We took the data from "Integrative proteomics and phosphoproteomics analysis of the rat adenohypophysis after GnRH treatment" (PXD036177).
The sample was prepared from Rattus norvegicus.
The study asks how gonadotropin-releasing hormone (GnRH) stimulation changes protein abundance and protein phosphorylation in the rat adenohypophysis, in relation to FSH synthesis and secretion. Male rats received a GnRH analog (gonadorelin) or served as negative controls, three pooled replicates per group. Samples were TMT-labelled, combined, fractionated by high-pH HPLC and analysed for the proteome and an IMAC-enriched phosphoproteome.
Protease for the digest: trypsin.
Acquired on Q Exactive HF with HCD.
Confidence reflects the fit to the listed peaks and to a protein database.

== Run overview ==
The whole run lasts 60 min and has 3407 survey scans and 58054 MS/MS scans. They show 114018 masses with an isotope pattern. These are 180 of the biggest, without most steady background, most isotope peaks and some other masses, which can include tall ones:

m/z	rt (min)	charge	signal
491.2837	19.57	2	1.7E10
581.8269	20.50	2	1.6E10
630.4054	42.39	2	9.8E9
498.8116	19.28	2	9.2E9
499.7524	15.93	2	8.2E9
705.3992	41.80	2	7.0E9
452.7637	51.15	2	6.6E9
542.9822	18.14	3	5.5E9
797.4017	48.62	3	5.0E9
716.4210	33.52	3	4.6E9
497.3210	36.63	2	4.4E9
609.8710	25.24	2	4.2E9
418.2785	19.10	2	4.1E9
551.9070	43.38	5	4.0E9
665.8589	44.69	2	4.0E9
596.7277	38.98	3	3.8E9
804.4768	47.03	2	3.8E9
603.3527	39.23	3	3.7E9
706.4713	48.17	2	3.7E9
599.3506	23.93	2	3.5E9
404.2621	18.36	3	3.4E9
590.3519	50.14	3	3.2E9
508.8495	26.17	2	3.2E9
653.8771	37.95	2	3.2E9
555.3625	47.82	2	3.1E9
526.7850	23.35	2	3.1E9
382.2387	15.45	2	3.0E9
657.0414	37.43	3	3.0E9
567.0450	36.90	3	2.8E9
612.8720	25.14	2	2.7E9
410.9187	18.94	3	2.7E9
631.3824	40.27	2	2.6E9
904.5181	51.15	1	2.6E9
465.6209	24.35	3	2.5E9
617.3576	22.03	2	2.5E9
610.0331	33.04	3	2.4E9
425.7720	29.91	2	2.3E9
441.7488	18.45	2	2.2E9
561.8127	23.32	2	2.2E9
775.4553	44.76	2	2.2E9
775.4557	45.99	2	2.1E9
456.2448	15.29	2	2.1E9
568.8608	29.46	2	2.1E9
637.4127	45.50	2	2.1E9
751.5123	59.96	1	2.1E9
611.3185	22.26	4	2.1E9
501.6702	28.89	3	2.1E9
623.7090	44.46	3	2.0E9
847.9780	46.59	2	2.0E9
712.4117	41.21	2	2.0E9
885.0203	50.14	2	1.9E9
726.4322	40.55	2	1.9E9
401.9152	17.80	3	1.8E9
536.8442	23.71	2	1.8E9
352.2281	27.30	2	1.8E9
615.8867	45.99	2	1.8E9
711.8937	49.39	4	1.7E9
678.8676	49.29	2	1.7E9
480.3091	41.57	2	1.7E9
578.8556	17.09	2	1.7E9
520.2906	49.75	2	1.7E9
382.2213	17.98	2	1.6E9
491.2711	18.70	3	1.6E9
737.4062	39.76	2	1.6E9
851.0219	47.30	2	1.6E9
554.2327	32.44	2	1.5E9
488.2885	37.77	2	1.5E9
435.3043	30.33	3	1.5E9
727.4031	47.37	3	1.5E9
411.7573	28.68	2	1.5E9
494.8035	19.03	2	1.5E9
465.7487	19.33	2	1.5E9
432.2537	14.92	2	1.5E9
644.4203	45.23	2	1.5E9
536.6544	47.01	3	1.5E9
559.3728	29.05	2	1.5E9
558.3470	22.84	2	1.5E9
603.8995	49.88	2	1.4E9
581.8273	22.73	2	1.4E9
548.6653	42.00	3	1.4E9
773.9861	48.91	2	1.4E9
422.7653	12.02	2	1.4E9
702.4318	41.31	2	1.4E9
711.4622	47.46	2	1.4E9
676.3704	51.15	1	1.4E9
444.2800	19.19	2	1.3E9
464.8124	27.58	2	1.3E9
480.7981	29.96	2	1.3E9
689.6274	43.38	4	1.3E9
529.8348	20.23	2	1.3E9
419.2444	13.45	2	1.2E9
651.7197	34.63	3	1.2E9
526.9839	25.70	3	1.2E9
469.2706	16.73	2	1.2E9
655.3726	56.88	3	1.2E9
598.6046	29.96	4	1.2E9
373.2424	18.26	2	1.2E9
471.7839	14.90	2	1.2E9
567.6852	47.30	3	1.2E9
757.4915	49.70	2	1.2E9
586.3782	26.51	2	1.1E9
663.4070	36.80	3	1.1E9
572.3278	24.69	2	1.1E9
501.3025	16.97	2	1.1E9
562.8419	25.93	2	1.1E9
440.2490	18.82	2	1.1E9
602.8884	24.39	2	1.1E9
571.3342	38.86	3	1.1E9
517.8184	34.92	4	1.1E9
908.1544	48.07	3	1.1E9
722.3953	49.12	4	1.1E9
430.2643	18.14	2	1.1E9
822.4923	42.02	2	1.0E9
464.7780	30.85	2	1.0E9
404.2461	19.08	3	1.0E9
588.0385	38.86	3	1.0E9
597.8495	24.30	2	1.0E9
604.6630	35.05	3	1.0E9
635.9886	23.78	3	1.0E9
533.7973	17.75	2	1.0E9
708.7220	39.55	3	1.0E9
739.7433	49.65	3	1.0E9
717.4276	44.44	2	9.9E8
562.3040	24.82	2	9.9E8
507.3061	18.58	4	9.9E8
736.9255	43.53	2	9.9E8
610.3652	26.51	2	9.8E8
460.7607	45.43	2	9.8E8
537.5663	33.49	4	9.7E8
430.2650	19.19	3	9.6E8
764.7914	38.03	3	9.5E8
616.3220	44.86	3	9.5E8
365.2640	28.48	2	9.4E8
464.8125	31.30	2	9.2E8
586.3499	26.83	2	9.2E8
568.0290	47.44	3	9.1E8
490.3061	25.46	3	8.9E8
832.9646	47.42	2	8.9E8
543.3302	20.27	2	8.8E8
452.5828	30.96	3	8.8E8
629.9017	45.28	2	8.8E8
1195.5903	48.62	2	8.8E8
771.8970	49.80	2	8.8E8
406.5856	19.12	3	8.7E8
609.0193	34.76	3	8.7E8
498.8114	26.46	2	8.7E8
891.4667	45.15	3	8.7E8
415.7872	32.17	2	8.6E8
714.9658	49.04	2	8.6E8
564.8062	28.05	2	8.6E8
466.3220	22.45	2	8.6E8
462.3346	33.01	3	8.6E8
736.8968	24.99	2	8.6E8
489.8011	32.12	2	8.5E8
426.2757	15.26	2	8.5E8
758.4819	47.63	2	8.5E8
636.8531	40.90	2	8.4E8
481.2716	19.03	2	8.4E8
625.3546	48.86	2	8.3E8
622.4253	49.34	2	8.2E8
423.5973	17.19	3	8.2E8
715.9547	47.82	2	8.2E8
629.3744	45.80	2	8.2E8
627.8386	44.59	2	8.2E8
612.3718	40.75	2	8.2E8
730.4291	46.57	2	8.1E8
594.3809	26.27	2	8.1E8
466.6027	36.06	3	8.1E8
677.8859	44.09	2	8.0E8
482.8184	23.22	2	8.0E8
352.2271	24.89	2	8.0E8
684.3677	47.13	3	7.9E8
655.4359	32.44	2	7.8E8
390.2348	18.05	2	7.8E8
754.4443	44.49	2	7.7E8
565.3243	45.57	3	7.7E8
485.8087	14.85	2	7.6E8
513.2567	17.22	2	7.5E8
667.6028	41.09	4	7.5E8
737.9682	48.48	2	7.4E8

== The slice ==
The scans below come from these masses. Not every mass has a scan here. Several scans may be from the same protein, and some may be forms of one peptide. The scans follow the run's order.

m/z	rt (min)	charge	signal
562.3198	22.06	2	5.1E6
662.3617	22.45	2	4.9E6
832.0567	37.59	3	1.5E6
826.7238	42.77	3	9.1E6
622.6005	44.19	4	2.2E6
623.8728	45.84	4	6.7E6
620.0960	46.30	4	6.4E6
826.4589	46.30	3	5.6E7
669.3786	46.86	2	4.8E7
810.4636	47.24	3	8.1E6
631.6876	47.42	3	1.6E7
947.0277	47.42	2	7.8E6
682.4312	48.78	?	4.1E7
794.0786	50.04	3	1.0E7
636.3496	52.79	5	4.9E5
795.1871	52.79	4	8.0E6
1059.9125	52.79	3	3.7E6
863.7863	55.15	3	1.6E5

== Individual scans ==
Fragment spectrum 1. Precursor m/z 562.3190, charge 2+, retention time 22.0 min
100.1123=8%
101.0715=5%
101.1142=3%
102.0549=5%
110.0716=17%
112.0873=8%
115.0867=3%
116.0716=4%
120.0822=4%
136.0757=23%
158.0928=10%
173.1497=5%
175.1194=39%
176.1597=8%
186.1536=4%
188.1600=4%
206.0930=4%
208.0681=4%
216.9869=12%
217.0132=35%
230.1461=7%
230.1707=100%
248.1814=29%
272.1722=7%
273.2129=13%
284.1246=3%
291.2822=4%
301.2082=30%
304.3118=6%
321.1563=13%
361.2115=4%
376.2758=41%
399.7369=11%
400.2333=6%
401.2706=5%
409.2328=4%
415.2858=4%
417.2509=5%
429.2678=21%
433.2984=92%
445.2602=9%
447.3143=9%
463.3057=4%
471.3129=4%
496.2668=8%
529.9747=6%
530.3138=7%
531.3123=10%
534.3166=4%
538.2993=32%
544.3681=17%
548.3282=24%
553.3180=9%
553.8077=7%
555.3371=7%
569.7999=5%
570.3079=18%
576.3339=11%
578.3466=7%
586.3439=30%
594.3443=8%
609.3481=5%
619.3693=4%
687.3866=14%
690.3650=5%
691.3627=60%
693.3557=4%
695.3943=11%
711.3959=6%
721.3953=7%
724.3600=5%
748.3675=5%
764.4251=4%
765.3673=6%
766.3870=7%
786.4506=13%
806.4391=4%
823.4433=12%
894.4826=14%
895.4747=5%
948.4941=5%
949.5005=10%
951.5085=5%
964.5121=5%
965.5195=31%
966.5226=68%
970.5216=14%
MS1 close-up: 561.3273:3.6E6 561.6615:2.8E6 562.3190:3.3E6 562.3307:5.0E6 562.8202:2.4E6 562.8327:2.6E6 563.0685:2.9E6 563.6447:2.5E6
Fragment ions:
175.12: y1 +R
538.30: y4 +TVY
724.36: y6 +AD
823.44: y7 +V
301.21: b1 +(+229.16)-A
471.31: b3 +VA
586.34: b4 +D
687.39: b5 +T
786.45: b6 +V
158.09: y1-NH3
321.16: y2-NH3
273.21: a1
553.32: p-H2O 2+
553.81: p-NH3 2+
112.09: Imm-R-NH3
136.08: Imm-Y
230.17: intact tag
What it could be: {"(+229.16)-AVADTVYR": "99%"}
Protein: Unconventional myosin-Ic (Myo1c, Q63355)

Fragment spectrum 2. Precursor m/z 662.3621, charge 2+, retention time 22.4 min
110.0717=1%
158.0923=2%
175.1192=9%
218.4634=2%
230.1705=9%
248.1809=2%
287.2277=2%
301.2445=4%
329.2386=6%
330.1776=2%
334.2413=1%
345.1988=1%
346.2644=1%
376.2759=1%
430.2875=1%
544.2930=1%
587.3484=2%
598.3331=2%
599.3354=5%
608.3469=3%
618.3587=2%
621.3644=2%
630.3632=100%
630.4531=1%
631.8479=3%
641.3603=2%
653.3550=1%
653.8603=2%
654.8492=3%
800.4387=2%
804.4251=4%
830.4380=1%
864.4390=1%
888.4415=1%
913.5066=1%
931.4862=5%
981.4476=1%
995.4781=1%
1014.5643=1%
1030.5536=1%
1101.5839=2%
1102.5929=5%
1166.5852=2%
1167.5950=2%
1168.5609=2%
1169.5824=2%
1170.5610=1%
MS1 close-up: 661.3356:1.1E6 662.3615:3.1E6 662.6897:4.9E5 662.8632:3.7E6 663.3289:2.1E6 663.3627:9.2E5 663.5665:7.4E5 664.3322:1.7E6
Fragment ions:
175.12: y1 +R
618.36: y6
995.48: y9 +TM(+15.99)E
329.24: b1 +(+229.16)-V
430.29: b2 +T
864.44: b6
158.09: y1-NH3
330.18: y3-NH3
830.44: y8-CH4SO
931.49: y9-CH4SO
800.44: b6-CH4SO
1014.56: b8-CH4SO
301.24: a1
630.36: p-CH4SO 2+
653.36: p-H2O 2+
230.17: intact tag
What it could be: {"(+229.16)-VTM(+15.99)ESALTAR": "90%"}
Protein: Unconventional myosin-Ic (Myo1c, Q63355)

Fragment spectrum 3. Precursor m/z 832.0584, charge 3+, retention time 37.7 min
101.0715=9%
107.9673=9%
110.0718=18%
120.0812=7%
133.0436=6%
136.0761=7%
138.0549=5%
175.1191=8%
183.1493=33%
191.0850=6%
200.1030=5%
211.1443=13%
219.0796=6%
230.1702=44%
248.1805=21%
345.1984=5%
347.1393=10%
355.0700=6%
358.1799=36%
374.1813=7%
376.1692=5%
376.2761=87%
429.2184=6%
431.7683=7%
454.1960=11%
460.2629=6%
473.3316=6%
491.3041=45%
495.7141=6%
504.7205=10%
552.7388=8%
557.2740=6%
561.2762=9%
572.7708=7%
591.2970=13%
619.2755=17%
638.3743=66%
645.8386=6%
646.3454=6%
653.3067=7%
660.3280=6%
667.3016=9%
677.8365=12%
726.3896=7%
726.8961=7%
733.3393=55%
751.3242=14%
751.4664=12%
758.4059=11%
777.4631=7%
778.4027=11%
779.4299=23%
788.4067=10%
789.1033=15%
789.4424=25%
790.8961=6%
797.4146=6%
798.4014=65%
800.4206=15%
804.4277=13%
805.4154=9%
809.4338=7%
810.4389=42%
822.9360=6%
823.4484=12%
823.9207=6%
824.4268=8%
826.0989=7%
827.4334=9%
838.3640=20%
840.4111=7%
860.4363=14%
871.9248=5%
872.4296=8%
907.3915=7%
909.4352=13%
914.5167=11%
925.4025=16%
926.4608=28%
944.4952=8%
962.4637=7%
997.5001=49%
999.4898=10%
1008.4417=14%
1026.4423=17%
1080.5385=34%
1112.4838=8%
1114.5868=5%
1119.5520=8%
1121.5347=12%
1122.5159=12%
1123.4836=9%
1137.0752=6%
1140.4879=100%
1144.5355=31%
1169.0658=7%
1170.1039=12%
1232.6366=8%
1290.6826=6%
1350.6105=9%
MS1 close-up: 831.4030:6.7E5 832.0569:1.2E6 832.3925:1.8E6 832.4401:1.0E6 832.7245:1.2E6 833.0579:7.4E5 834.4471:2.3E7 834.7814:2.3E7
Fragment ions:
376.28: y1 +K(+229.16)
491.30: y2 +D
638.37: y3 +F
798.40: y4 +C(+57.02)
926.46: y5 +Q
997.50: y6 +A
1144.54: y7 +M(+15.99)
572.77: y7 2+
677.84: y9 2+ +PI
460.26: b2 +(+229.16)-ET
591.30: b3 +M
751.32: b4 +C(+57.02)
838.36: b5 +S
925.40: b6 +S
1026.44: b7 +T
1140.49: b8 +N
1350.61: b10 +PI
909.44: y5-NH3
1080.54: y7-CH4SO
645.84: y9-CH4SO 2+
907.39: b6-H2O
1008.44: b7-H2O
183.15: int. PI-CO
191.09: int. M(+15.99)A-CO
200.10: int. AQ
211.14: int. PI
219.08: int. M(+15.99)A
347.14: int. M(+15.99)AQ
358.18: int. PIM(+15.99)
429.22: int. PIM(+15.99)A
557.27: int. PIM(+15.99)AQ
101.07: Imm-Q
120.08: Imm-F
133.04: Imm-C(cam)
230.17: intact tag
646.35: y9-CH4SO 2+ isotope
What it could be: {"(+229.16)-ETMC(+57.02)SSTNPIM(+15.99)AQC(+57.02)FDK(+229.16)": "99%"}
Protein: Unconventional myosin-Ic (Myo1c, Q63355)

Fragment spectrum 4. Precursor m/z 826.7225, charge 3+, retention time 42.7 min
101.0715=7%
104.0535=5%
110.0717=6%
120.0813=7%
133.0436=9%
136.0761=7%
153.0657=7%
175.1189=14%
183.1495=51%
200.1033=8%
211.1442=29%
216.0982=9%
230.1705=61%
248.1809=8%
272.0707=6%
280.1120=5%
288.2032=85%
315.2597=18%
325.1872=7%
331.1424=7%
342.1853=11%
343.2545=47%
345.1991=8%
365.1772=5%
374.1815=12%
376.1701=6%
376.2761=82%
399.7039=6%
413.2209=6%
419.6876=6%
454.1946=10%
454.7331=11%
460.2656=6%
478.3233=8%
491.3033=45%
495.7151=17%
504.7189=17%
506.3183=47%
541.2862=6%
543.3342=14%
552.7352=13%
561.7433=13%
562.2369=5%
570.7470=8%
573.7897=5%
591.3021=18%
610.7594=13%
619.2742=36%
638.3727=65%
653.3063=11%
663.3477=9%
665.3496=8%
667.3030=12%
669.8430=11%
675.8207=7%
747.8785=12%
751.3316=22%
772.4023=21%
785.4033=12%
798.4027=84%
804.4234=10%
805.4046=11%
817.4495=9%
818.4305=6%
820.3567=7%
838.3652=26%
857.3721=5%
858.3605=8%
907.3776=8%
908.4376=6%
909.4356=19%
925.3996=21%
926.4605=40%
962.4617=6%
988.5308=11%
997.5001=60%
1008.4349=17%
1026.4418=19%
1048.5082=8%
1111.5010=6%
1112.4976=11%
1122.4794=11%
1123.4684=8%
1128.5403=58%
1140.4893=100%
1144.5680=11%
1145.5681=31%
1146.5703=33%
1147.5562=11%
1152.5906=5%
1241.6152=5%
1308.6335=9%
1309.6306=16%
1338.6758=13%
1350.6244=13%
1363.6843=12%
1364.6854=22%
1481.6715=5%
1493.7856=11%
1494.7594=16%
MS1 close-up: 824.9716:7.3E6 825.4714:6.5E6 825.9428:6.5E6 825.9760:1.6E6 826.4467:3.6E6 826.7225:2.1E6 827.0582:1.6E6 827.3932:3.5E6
Relative to scan 3, the neutral mass is about 16.01 Da lighter. The peaks in common include scan 3's b8, b10, y1, y2, y3, y4, y5 and y6. Moved by the same mass, divided by the ion's charge: scan 3's y7 to 1128.54, y9 2+ to 669.84.
Fragment ions:
376.28: y1 +K(+229.16)
491.30: y2 +D
638.37: y3 +F
798.40: y4 +C(+57.02)
399.70: y4 2+
926.46: y5 +Q
997.50: y6 +A
1128.54: y7 +M
1241.62: y8 +I
1338.68: y9 +P
669.84: y9 2+
460.27: b2 +(+229.16)-ET
591.30: b3 +M
751.33: b4 +C(+57.02)
838.37: b5 +S
925.40: b6 +S
1026.44: b7 +T
1140.49: b8 +N
1350.62: b10 +PI
1481.67: b11 +M
909.44: y5-NH3
454.73: y5-H2O 2+
820.36: b5-H2O
1008.43: b7-H2O
1122.48: b8-H2O
1123.47: b8-NH3
1112.50: a8
183.15: int. PI-CO
200.10: int. AQ
211.14: int. PI
216.10: int. TN
325.19: int. NPI
331.14: int. MAQ
342.19: int. PIM
413.22: int. PIMA
101.07: Imm-Q
104.05: Imm-M
120.08: Imm-F
133.04: Imm-C(cam)
230.17: intact tag
What it could be: {"(+229.16)-ETMC(+57.02)SSTNPIMAQC(+57.02)FDK(+229.16)": "99%"}
Protein: Unconventional myosin-Ic (Myo1c, Q63355)

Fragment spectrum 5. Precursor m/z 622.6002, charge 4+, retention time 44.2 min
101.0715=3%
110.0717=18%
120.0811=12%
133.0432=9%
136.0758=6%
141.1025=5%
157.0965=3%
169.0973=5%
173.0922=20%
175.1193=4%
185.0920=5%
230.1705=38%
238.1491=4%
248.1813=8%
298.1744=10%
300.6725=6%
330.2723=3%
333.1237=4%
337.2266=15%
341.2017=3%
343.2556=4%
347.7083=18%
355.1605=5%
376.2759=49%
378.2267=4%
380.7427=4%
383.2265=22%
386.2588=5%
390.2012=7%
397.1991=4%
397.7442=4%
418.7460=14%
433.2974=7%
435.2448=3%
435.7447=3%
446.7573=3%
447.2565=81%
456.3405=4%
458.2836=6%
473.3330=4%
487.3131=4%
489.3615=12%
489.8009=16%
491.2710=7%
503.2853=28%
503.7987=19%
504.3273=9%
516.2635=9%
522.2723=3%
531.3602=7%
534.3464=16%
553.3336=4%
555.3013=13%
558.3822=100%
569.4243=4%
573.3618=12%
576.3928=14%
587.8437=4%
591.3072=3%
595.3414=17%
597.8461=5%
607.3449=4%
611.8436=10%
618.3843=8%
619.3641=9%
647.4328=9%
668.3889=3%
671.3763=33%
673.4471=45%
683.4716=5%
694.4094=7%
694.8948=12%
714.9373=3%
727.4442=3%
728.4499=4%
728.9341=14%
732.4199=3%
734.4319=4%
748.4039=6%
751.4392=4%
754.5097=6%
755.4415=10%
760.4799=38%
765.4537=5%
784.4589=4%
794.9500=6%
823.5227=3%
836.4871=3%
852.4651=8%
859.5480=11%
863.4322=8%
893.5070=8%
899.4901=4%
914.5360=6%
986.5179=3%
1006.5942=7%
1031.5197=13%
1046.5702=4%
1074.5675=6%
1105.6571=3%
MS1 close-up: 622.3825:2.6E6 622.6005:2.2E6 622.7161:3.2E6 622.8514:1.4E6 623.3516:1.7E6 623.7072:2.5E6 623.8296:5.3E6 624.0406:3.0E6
Fragment ions:
376.28: y1 +K(+229.16)
619.36: y3 +DQ
748.40: y4 +E
863.43: y5 +D
1031.52: y7 +PA
516.26: y7 2+
694.89: y8 2+ +K(+229.16)
751.44: y9 2+ +L
794.95: y10 2+ +S
852.47: y11 2+ +D
390.20: b1 +(+229.16)-C(+57.02)
503.29: b2 +I
671.38: b4 +PA
784.46: b5 +L
899.49: b6 +D
986.52: b7 +S
728.93: b9 2+ +LK(+229.16)
487.31: y2-NH3
558.38: int. SLK(+229.16)
101.07: Imm-Q
133.04: Imm-C(cam)
230.17: intact tag
What it could be: {"(+229.16)-C(+57.02)IPALDSLK(+229.16)PADEDQK(+229.16)": "99%"}
Protein: 60 kDa heat shock protein, mitochondrial (Hspd1, P63039) (or a close relative)

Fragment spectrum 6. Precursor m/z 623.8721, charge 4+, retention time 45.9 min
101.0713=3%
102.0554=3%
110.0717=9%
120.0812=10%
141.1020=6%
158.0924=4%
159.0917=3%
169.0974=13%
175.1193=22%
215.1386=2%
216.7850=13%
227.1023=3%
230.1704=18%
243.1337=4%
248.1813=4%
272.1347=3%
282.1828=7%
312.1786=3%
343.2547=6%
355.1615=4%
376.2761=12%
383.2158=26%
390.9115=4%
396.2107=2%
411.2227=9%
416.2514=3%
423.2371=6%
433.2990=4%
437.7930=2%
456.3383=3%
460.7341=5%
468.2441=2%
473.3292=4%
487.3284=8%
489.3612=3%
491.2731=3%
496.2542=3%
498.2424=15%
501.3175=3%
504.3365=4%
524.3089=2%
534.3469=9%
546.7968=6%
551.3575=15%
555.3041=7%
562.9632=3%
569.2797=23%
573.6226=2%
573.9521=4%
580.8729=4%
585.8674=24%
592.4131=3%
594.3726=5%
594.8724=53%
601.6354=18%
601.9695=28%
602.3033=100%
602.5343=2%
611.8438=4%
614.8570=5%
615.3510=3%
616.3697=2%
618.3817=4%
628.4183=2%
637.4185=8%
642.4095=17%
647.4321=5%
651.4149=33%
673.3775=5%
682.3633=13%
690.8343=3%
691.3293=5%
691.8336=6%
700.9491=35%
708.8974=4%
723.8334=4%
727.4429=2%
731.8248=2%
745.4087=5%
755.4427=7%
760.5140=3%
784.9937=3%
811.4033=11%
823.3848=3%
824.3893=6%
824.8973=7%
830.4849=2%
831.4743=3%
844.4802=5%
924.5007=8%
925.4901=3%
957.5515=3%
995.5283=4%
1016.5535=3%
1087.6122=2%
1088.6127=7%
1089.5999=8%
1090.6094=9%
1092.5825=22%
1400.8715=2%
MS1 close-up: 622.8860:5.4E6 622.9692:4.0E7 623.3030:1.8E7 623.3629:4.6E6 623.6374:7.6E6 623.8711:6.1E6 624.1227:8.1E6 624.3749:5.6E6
Fragment ions:
175.12: y1 +R
312.18: y2 +H
383.22: y3 +A
498.24: y4 +N(+0.98)
569.28: y5 +A
682.36: y6 +I
811.40: y7 +E
995.53: y9 +AL
1092.58: y10 +P
546.80: y10 2+
437.79: b4 2+
487.33: b5 2+ +V
551.36: b6 2+ +Q
594.87: b7 2+ +S
651.41: b8 2+ +I
700.95: b9 2+ +V
784.99: b11 2+ +PA
158.09: y1-NH3
585.87: b7-H2O 2+
642.41: b8-H2O 2+
141.10: int. PA-CO
169.10: int. PA
215.14: int. LE-CO
243.13: int. LE
282.18: int. PAL
411.22: int. PALE
524.31: int. PALEI
101.07: Imm-Q
102.06: Imm-E
110.07: Imm-H
230.17: intact tag
What it could be: {"(+229.16)-K(+229.16)ISSVQSIVPALEIAN(+0.98)AHR": "99%"}
Protein: 60 kDa heat shock protein, mitochondrial (Hspd1, P63039)

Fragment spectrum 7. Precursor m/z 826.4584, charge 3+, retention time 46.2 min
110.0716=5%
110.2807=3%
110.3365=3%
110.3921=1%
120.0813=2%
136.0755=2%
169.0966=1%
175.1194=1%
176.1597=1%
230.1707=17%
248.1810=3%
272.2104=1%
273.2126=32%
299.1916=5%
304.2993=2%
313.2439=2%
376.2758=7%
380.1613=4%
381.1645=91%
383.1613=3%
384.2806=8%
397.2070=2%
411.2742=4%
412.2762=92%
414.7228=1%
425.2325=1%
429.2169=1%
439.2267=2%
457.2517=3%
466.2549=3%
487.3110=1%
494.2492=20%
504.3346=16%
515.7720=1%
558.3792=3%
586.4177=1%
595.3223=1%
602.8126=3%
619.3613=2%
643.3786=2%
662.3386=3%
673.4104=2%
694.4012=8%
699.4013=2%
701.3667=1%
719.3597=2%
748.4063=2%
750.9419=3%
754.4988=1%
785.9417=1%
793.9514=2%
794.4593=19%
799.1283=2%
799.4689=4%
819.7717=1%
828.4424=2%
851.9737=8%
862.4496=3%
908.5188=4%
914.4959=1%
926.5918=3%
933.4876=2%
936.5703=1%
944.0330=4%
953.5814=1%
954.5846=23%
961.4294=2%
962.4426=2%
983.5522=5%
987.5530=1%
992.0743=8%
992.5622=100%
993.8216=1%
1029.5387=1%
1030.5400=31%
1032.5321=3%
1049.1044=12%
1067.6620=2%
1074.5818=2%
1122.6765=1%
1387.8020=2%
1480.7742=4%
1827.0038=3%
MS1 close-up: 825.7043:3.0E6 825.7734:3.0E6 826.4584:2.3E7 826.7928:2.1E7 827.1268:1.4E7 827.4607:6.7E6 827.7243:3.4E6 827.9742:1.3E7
Fragment ions:
376.28: y1 +K(+229.16)
504.33: y2 +Q
619.36: y3 +D
748.41: y4 +E
862.45: y5 +N
933.49: y6 +A
1030.54: y7 +P
515.77: y7 2+
1387.80: y8 +K(+229.16)
694.40: y8 2+
750.94: y9 2+ +L
794.46: y10 2+ +S
851.97: y11 2+ +D
908.52: y12 2+ +L
944.03: y13 2+ +A
992.56: y14 2+ +P
1049.10: y15 2+ +I
381.16: b1 +(+229.16)-C(+47.98)
494.25: b2 +I
662.34: b4 +PA
487.31: y2-NH3
785.94: y10-NH3 2+
983.55: y14-H2O 2+
466.25: a2
169.10: int. PA
397.21: int. PALD
558.38: int. SLK(+229.16)
673.41: int. DSLK(+229.16)
230.17: intact tag
What it could be: {"(+229.16)-C(+47.98)IPALDSLK(+229.16)PANEDQK(+229.16)": "90%"}
Protein: 60 kDa heat shock protein, mitochondrial (Hspd1, P63039)

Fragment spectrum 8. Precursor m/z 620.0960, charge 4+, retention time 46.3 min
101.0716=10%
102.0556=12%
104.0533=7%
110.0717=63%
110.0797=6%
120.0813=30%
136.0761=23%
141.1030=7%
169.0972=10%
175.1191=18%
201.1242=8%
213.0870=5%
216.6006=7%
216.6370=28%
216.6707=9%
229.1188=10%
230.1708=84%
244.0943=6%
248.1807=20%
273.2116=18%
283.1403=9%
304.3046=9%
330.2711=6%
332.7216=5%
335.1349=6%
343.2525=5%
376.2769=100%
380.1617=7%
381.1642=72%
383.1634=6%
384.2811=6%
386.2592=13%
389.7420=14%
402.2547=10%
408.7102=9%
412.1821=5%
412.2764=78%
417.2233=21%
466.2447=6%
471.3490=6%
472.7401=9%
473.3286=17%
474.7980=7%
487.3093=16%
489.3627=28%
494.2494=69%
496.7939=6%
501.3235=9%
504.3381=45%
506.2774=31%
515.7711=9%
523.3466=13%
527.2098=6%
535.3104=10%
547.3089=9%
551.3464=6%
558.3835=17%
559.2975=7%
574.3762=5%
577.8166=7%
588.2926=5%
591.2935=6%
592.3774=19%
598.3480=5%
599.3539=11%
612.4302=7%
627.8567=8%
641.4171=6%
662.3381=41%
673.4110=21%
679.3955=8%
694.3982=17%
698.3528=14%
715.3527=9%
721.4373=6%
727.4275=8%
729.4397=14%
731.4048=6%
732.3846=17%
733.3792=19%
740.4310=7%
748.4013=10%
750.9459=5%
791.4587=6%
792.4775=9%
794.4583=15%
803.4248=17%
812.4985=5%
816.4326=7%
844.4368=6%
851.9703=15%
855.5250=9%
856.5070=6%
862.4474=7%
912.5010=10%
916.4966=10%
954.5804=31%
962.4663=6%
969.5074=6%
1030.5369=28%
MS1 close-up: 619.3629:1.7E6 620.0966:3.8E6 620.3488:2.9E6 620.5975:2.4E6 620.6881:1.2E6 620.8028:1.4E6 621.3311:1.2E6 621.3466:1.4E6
The same neutral mass as scan 7, at another charge and at about the same time. The peaks in common include that scan's y4, y5, y7, y7 2+, y8 2+, y9 2+, y10 2+ and y11 2+.
Fragment ions:
376.28: y1 +K(+229.16)
504.34: y2 +Q
748.40: y4 +ED
862.45: y5 +N
1030.54: y7 +PA
515.77: y7 2+
694.40: y8 2+ +K(+229.16)
750.95: y9 2+ +L
794.46: y10 2+ +S
851.97: y11 2+ +D
381.16: b1 +(+229.16)-C(+47.98)
494.25: b2 +I
591.29: b3 +P
662.34: b4 +A
487.31: y2-NH3
844.44: y5-H2O
283.14: int. PAN
412.18: int. PANE
527.21: int. PANED
558.38: int. SLK(+229.16)
673.41: int. DSLK(+229.16)
101.07: Imm-Q
102.06: Imm-E
230.17: intact tag
What it could be: {"(+229.16)-C(+47.98)IPALDSLK(+229.16)PANEDQK(+229.16)": "90%"}
Protein: 60 kDa heat shock protein, mitochondrial (Hspd1, P63039)

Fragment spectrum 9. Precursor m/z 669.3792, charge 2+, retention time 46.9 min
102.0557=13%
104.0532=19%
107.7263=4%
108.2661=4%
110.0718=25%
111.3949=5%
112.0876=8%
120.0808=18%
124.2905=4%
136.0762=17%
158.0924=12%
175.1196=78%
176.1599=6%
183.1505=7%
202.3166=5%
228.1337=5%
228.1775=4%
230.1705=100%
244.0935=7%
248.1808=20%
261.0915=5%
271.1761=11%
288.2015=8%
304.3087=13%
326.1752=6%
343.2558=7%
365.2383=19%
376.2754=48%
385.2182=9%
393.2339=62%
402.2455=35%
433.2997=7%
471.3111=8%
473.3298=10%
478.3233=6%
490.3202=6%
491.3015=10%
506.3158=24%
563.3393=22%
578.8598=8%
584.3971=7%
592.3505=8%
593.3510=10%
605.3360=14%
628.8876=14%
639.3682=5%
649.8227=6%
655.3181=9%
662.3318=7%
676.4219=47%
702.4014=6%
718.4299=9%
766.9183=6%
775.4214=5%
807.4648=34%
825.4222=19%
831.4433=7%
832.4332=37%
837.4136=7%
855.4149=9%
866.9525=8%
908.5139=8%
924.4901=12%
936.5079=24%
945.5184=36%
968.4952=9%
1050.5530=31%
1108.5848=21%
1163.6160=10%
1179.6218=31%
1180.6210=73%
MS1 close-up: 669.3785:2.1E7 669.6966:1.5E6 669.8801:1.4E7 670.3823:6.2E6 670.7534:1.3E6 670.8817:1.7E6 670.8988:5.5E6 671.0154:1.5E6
Fragment ions:
175.12: y1 +R
288.20: y2 +L
402.25: y3 +N
662.33: y5 +ME
775.42: y6 +L
832.43: y7 +G
945.52: y8 +L
393.23: b1 +(+229.16)-Y
506.32: b2 +L
563.34: b3 +G
676.42: b4 +L
807.46: b5 +M
936.51: b6 +E
1050.55: b7 +N
158.09: y1-NH3
271.18: y2-NH3
385.22: y3-NH3
365.24: a1
478.32: a2
908.51: a6
228.13: int. NL
244.09: int. EN
261.09: int. ME
102.06: Imm-E
104.05: Imm-M
112.09: Imm-R-NH3
136.08: Imm-Y
230.17: intact tag
What it could be: {"(+229.16)-YLGLMENLR": "99%"}
Protein: Unconventional myosin-Ic (Myo1c, Q63355)

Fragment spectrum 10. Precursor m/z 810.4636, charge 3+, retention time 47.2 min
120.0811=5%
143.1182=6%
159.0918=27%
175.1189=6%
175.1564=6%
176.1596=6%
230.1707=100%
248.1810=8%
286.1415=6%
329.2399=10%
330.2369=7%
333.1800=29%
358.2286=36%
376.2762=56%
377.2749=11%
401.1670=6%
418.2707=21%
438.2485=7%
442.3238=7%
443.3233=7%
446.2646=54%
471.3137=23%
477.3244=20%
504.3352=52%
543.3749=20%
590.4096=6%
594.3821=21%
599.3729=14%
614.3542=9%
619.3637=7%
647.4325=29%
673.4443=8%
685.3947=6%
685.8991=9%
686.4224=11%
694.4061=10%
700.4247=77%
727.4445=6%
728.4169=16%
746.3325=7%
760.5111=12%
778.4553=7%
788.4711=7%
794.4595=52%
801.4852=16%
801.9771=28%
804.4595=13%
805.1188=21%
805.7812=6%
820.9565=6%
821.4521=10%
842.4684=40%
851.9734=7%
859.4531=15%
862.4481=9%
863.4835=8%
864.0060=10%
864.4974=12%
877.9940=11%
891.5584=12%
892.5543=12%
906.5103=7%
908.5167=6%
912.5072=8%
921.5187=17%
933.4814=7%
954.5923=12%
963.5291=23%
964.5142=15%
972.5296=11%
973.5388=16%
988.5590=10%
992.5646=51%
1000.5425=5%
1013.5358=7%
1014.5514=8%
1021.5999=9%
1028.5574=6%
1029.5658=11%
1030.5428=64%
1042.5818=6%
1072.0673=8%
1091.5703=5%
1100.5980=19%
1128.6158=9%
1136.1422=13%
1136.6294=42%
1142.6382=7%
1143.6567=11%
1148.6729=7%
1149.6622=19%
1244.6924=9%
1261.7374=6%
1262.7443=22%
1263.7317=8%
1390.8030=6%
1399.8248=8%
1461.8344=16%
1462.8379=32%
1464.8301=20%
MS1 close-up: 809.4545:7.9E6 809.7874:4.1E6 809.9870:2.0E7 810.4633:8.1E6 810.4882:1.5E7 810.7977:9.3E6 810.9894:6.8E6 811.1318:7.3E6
Compared with scan 7, this peptide measures about 47.98 Da lighter. The peaks in common include that scan's y5, y6, y7, y8 2+, y10 2+, y11 2+, y12 2+ and y14 2+. Moved by the same mass: scan 7's b1 to 333.18, b2 to 446.26, b4 to 614.35.
Fragment ions:
376.28: y1 +K(+229.16)
504.34: y2 +Q
619.36: y3 +D
862.45: y5 +NE
933.48: y6 +A
1030.54: y7 +P
694.41: y8 2+ +K(+229.16)
794.46: y10 2+ +SL
851.97: y11 2+ +D
908.52: y12 2+ +L
992.56: y14 2+ +PA
333.18: b1 +(+229.16)-C
446.26: b2 +I
614.35: b4 +PA
727.44: b5 +L
842.47: b6 +D
1042.58: b8 +SL
700.42: b9 2+ +K(+229.16)
963.53: b14 2+
685.39: y8-H2O 2+
418.27: a2
804.46: p-H2O 3+
230.17: intact tag
685.90: y8-H2O 2+ isotope
What it could be: {"(+229.16)-CIPALDSLK(+229.16)PANEDQK(+229.16)": "99%"}
Protein: 60 kDa heat shock protein, mitochondrial (Hspd1, P63039)

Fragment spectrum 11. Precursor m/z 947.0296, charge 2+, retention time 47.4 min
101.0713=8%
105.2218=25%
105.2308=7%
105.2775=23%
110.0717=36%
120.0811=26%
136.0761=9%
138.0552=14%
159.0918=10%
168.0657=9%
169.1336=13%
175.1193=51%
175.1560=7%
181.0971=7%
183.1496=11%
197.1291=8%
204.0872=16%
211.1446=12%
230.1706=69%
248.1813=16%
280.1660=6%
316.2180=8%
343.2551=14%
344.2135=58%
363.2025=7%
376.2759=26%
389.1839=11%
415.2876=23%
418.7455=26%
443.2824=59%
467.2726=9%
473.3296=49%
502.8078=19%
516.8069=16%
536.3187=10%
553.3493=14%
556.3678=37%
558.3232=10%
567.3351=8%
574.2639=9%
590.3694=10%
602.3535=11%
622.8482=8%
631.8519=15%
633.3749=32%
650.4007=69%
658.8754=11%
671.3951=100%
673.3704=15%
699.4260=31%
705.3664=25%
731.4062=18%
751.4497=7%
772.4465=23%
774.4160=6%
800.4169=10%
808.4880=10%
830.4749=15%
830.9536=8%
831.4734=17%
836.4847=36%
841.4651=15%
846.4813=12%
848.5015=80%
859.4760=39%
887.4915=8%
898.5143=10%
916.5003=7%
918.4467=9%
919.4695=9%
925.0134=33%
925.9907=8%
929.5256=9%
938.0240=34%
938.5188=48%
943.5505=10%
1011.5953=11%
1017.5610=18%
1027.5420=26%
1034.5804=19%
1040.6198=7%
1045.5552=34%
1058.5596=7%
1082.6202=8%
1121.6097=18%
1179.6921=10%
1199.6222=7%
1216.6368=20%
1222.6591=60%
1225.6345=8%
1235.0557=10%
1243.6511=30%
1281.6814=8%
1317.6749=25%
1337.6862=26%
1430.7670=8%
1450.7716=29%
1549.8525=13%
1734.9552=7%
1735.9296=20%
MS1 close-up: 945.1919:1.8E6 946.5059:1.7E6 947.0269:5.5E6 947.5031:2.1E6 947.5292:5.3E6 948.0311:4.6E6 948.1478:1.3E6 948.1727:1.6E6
Fragment ions:
175.12: y1 +R
553.35: y5
650.40: y6 +P
751.45: y7 +T
848.50: y8 +P
1034.58: y9 +W
1121.61: y10 +S
1222.66: y11 +T
1337.69: y12 +D
1450.77: y13 +L
1549.85: y14 +V
344.21: b1 +(+229.16)-N
443.28: b2 +V
556.37: b3 +L
671.40: b4 +D
772.45: b5 +T
859.48: b6 +S
1045.56: b7 +W
1243.65: b9 +PT
536.32: y5-NH3
633.37: y6-NH3
831.47: y8-NH3
1017.56: y9-NH3
841.47: b6-H2O
1027.54: b7-H2O
1225.63: b9-H2O
316.22: a1
415.29: a2
938.02: p-H2O 2+
938.52: p-NH3 2+
363.20: int. PPPA
159.09: Imm-W
230.17: intact tag
What it could be: {"(+229.16)-NVLDTSWPTPPPALR": "99%"}
Protein: Unconventional myosin-Ic (Myo1c, Q63355)

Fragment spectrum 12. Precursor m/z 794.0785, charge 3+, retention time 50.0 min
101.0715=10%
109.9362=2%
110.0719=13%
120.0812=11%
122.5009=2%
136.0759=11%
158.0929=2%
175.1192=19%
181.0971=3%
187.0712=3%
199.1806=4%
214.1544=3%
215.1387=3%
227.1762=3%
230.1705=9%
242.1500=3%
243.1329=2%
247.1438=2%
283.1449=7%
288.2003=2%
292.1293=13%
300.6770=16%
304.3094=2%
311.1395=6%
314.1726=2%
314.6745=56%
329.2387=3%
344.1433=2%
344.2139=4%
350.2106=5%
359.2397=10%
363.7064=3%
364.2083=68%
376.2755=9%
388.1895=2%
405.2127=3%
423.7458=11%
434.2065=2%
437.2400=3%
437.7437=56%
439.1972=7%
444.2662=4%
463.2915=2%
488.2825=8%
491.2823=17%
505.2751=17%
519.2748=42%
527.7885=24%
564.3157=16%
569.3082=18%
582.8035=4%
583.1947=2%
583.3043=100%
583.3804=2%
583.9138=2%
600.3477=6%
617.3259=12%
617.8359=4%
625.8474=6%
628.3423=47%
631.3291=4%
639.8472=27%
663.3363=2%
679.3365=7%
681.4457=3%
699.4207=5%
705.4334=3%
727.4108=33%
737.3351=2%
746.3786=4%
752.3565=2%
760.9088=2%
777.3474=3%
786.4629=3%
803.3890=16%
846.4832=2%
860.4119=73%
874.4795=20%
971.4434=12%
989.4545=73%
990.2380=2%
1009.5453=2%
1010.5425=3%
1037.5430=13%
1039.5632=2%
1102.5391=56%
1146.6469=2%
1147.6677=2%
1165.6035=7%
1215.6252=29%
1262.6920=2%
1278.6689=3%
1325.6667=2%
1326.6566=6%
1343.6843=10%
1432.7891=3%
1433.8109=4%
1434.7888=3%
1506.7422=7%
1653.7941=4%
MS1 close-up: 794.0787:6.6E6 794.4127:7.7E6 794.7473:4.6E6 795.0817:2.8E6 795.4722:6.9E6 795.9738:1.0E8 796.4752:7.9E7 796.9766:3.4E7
Fragment ions:
175.12: y1 +R
288.20: y2 +L
359.24: y3 +A
488.28: y4 +E
617.33: y5 +E
803.39: y7 +GE
860.41: y8 +G
989.45: y9 +E
1102.54: y10 +L
1215.63: y11 +L
1343.68: y12 +Q
1506.74: y13 +Y
344.21: b1 +(+229.16)-N
491.28: b2 +F
628.34: b3 +H
314.67: b3 2+
727.41: b4 +V
364.21: b4 2+
874.48: b5 +F
437.74: b5 2+
1037.54: b6 +Y
519.27: b6 2+
1165.60: b7 +Q
583.30: b7 2+
639.85: b8 2+ +L
760.91: b10 2+ +LE
158.09: y1-NH3
971.44: y9-H2O
1325.67: y12-H2O
1326.66: y12-NH3
663.34: y12-H2O 2+
631.33: b8-NH3 2+
463.29: a2
600.35: a3
846.48: a5
1009.55: a6
187.07: int. EG
199.18: int. LL-CO
214.15: int. QL-CO
215.14: int. LE-CO
227.18: int. LL
242.15: int. QL
243.13: int. LE
247.14: int. VF
283.14: int. FY-CO
292.13: int. YQ
311.14: int. FY
314.17: int. EAL
405.21: int. YQL
439.20: int. FYQ
101.07: Imm-Q
110.07: Imm-H
120.08: Imm-F
136.08: Imm-Y
230.17: intact tag
1010.54: a6 isotope
What it could be: {"(+229.16)-NFHVFYQLLEGGEEEALR": "99%"}
Protein: Unconventional myosin-Ic (Myo1c, Q63355)

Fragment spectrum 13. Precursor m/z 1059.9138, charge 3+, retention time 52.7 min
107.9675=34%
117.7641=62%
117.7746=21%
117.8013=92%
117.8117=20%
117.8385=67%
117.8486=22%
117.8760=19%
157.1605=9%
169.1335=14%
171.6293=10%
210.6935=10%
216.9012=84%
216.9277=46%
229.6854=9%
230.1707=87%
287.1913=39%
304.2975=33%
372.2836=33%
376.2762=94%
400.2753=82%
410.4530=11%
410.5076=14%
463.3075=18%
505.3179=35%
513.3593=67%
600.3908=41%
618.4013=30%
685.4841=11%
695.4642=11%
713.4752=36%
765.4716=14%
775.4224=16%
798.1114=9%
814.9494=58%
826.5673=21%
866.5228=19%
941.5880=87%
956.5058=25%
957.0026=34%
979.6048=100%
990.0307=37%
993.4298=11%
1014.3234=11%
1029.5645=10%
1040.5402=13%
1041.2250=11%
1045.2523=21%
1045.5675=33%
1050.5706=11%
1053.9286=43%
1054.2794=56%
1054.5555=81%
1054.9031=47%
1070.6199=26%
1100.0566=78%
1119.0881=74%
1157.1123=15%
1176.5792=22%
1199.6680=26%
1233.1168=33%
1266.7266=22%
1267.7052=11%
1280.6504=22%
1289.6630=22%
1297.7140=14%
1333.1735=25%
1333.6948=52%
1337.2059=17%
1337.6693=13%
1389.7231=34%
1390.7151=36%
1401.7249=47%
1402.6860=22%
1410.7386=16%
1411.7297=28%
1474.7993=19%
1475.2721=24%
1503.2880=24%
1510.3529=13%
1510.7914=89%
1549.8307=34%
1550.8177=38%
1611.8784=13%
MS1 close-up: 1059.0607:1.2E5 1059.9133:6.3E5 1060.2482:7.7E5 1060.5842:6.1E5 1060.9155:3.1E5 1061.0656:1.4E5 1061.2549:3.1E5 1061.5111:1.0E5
Fragment ions:
376.28: y1 +K(+229.16)
505.32: y2 +E
618.40: y3 +L
765.47: y4 +F
866.52: y5 +T
979.60: y6 +L
1266.73: y9 +ATD
1549.83: y12 +PGE
775.42: y12 2+
990.03: y15 2+ +C(+57.02)LR
1054.56: y16 2+ +E
1119.09: y17 2+ +E
1176.58: y18 2+ +D
1233.12: y19 2+ +L
1289.66: y20 2+ +I
1333.17: y21 2+ +S
1389.72: y22 2+ +I
287.19: b1 +(+229.16)-G
400.28: b2 +I
513.36: b3 +I
600.39: b4 +S
713.48: b5 +I
826.57: b6 +L
941.59: b7 +D
1070.62: b8 +E
1199.67: b9 +E
814.95: b12 2+ +C(+57.02)LR
956.51: b15 2+ +PGE
1100.06: b18 2+ +ATD
1280.65: b21 2+ +LTF
1337.21: b22 2+ +L
1401.72: b23 2+ +E
695.46: b5-H2O
1611.88: b12-NH3
372.28: a2
685.48: a5
230.17: intact tag
957.00: b15 2+ isotope
What it could be: {"(+229.16)-GIISILDEEC(+57.02)LRPGEATDLTFLEK(+229.16)": "99%"}
Protein: Unconventional myosin-Ic (Myo1c, Q63355)

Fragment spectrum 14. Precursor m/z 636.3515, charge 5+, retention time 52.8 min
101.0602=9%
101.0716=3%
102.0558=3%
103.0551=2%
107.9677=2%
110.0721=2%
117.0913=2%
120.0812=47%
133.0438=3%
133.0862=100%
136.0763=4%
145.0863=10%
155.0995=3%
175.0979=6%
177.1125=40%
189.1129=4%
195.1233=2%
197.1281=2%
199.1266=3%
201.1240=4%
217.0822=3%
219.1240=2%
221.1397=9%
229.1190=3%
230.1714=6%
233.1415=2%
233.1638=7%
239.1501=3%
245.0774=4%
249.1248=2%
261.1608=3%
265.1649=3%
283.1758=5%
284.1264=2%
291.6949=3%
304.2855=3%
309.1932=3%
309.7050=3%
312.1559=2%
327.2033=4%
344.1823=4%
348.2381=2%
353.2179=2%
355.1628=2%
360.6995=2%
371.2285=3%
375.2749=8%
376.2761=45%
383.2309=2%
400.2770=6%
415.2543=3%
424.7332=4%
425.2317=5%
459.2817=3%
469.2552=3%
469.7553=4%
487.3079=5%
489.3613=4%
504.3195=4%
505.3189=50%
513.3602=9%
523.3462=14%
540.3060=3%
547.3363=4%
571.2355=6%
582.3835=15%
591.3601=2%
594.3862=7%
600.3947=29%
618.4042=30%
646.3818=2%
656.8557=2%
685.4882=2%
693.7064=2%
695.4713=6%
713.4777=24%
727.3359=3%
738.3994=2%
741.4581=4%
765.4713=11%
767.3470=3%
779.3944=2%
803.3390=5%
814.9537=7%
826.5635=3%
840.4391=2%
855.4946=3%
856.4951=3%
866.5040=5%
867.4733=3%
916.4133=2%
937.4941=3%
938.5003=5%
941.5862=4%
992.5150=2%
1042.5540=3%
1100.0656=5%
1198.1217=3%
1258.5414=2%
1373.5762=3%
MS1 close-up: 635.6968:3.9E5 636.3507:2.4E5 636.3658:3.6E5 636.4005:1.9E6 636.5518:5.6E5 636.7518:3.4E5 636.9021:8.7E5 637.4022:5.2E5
Same neutral mass as scan 13, in a different charge state and at about the same time. The peaks in common include that scan's b6, b7, b12 2+, b18 2+, y1, y2, y3 and y4.
Fragment ions:
376.28: y1 +K(+229.16)
505.32: y2 +E
618.40: y3 +L
309.71: y3 2+
765.47: y4 +F
400.28: b2 +(+229.16)-GI
513.36: b3 +I
600.39: b4 +S
713.48: b5 +I
826.56: b6 +L
941.59: b7 +D
814.95: b12 2+
1042.55: b17 2+
1100.07: b18 2+ +D
487.31: y2-H2O
582.38: b4-H2O
695.47: b5-H2O
1198.12: b20-H2O 2+
201.12: int. IS
217.08: int. TD
229.12: int. LD
233.16: int. FL-CO
245.08: int. DE
249.12: int. TF
261.16: int. FL
284.13: int. PGE
355.16: int. PGEA
571.24: int. PGEATD
102.06: Imm-E
120.08: Imm-F
133.04: Imm-C(cam)
230.17: intact tag
What it could be: {"(+229.16)-GIISILDEEC(+57.02)LRPGEATDLTFLEK(+229.16)": "99%"}
Protein: Unconventional myosin-Ic (Myo1c, Q63355)

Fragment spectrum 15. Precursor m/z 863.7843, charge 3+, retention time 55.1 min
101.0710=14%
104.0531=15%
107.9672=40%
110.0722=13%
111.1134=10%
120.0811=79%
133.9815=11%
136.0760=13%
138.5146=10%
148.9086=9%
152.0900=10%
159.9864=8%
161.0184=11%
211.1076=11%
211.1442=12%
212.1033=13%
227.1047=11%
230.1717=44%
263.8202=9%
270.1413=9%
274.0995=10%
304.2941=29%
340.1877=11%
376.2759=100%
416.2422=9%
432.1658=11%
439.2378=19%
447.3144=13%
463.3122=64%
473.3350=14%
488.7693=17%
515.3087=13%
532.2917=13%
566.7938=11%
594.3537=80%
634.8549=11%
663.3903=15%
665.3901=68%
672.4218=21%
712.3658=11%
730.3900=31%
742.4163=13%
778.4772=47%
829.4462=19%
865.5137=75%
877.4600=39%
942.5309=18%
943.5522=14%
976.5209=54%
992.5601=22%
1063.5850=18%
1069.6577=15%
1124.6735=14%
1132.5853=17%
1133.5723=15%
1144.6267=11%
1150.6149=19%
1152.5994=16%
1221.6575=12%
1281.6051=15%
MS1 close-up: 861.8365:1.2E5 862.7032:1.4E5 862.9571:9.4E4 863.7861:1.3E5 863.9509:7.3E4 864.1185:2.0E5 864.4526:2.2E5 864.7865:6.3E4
Fragment ions:
376.28: y1 +K(+229.16)
463.31: y2 +S
594.35: y3 +M
665.39: y4 +A
778.48: y5 +L
992.56: y7 +DV
1063.59: y8 +A
1221.66: y10 +AS
416.24: b2 +(+229.16)-N(+0.98)A
515.31: b3 +V
730.39: b5 +SQ
877.46: b6 +F
976.52: b7 +V
1150.61: b9 +SS
1132.59: b9-H2O
1133.57: b9-NH3
101.07: Imm-Q
104.05: Imm-M
120.08: Imm-F
230.17: intact tag
What it could be: {"(+229.16)-N(+0.98)AVSQFVSSMSASADVLAMSK(+229.16)": "95%"}
Protein: Cytochrome b-c1 complex subunit Rieske, mitochondrial (Uqcrfs1, P20788)

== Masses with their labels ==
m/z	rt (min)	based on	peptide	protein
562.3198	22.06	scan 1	(+229.16)-AVADTVYR	Myo1c
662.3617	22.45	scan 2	(+229.16)-VTM(+15.99)ESALTAR	Myo1c
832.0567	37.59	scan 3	(+229.16)-ETMC(+57.02)SSTNPIM(+15.99)AQC(+57.02)FDK(+229.16)	Myo1c
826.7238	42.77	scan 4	(+229.16)-ETMC(+57.02)SSTNPIMAQC(+57.02)FDK(+229.16)	Myo1c
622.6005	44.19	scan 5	(+229.16)-C(+57.02)IPALDSLK(+229.16)PADEDQK(+229.16)	Hspd1 (or a close relative)
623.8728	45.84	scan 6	(+229.16)-K(+229.16)ISSVQSIVPALEIAN(+0.98)AHR	Hspd1
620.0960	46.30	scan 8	(+229.16)-C(+47.98)IPALDSLK(+229.16)PANEDQK(+229.16)	Hspd1
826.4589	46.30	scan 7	(+229.16)-C(+47.98)IPALDSLK(+229.16)PANEDQK(+229.16)	Hspd1
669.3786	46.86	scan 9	(+229.16)-YLGLMENLR	Myo1c
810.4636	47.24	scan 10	(+229.16)-CIPALDSLK(+229.16)PANEDQK(+229.16)	Hspd1
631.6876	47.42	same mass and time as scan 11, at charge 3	(+229.16)-NVLDTSWPTPPPALR	Myo1c
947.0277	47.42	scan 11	(+229.16)-NVLDTSWPTPPPALR	Myo1c
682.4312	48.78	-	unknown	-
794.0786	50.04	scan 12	(+229.16)-NFHVFYQLLEGGEEEALR	Myo1c
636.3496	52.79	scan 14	(+229.16)-GIISILDEEC(+57.02)LRPGEATDLTFLEK(+229.16)	Myo1c
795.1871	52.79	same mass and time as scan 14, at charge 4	(+229.16)-GIISILDEEC(+57.02)LRPGEATDLTFLEK(+229.16)	Myo1c
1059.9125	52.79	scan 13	(+229.16)-GIISILDEEC(+57.02)LRPGEATDLTFLEK(+229.16)	Myo1c
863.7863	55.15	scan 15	(+229.16)-N(+0.98)AVSQFVSSMSASADVLAMSK(+229.16)	Uqcrfs1

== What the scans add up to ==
- Scans 1, 2, 3, 4, 9, 11, 12, 13 and 14: 7 peptides of Unconventional myosin-Ic (Myo1c, Q63355). These scans cover residues 15-24, 99-106, 217-234, 470-493, 553-569, 629-637 and 808-822 of its 1044 residues.
- Scans 5, 6, 7, 8 and 10: 3 peptides of 60 kDa heat shock protein, mitochondrial (Hspd1, P63039). These scans cover residues 250-268 and 447-462 of its 573 residues. 1 of the peptides could also come from a close relative.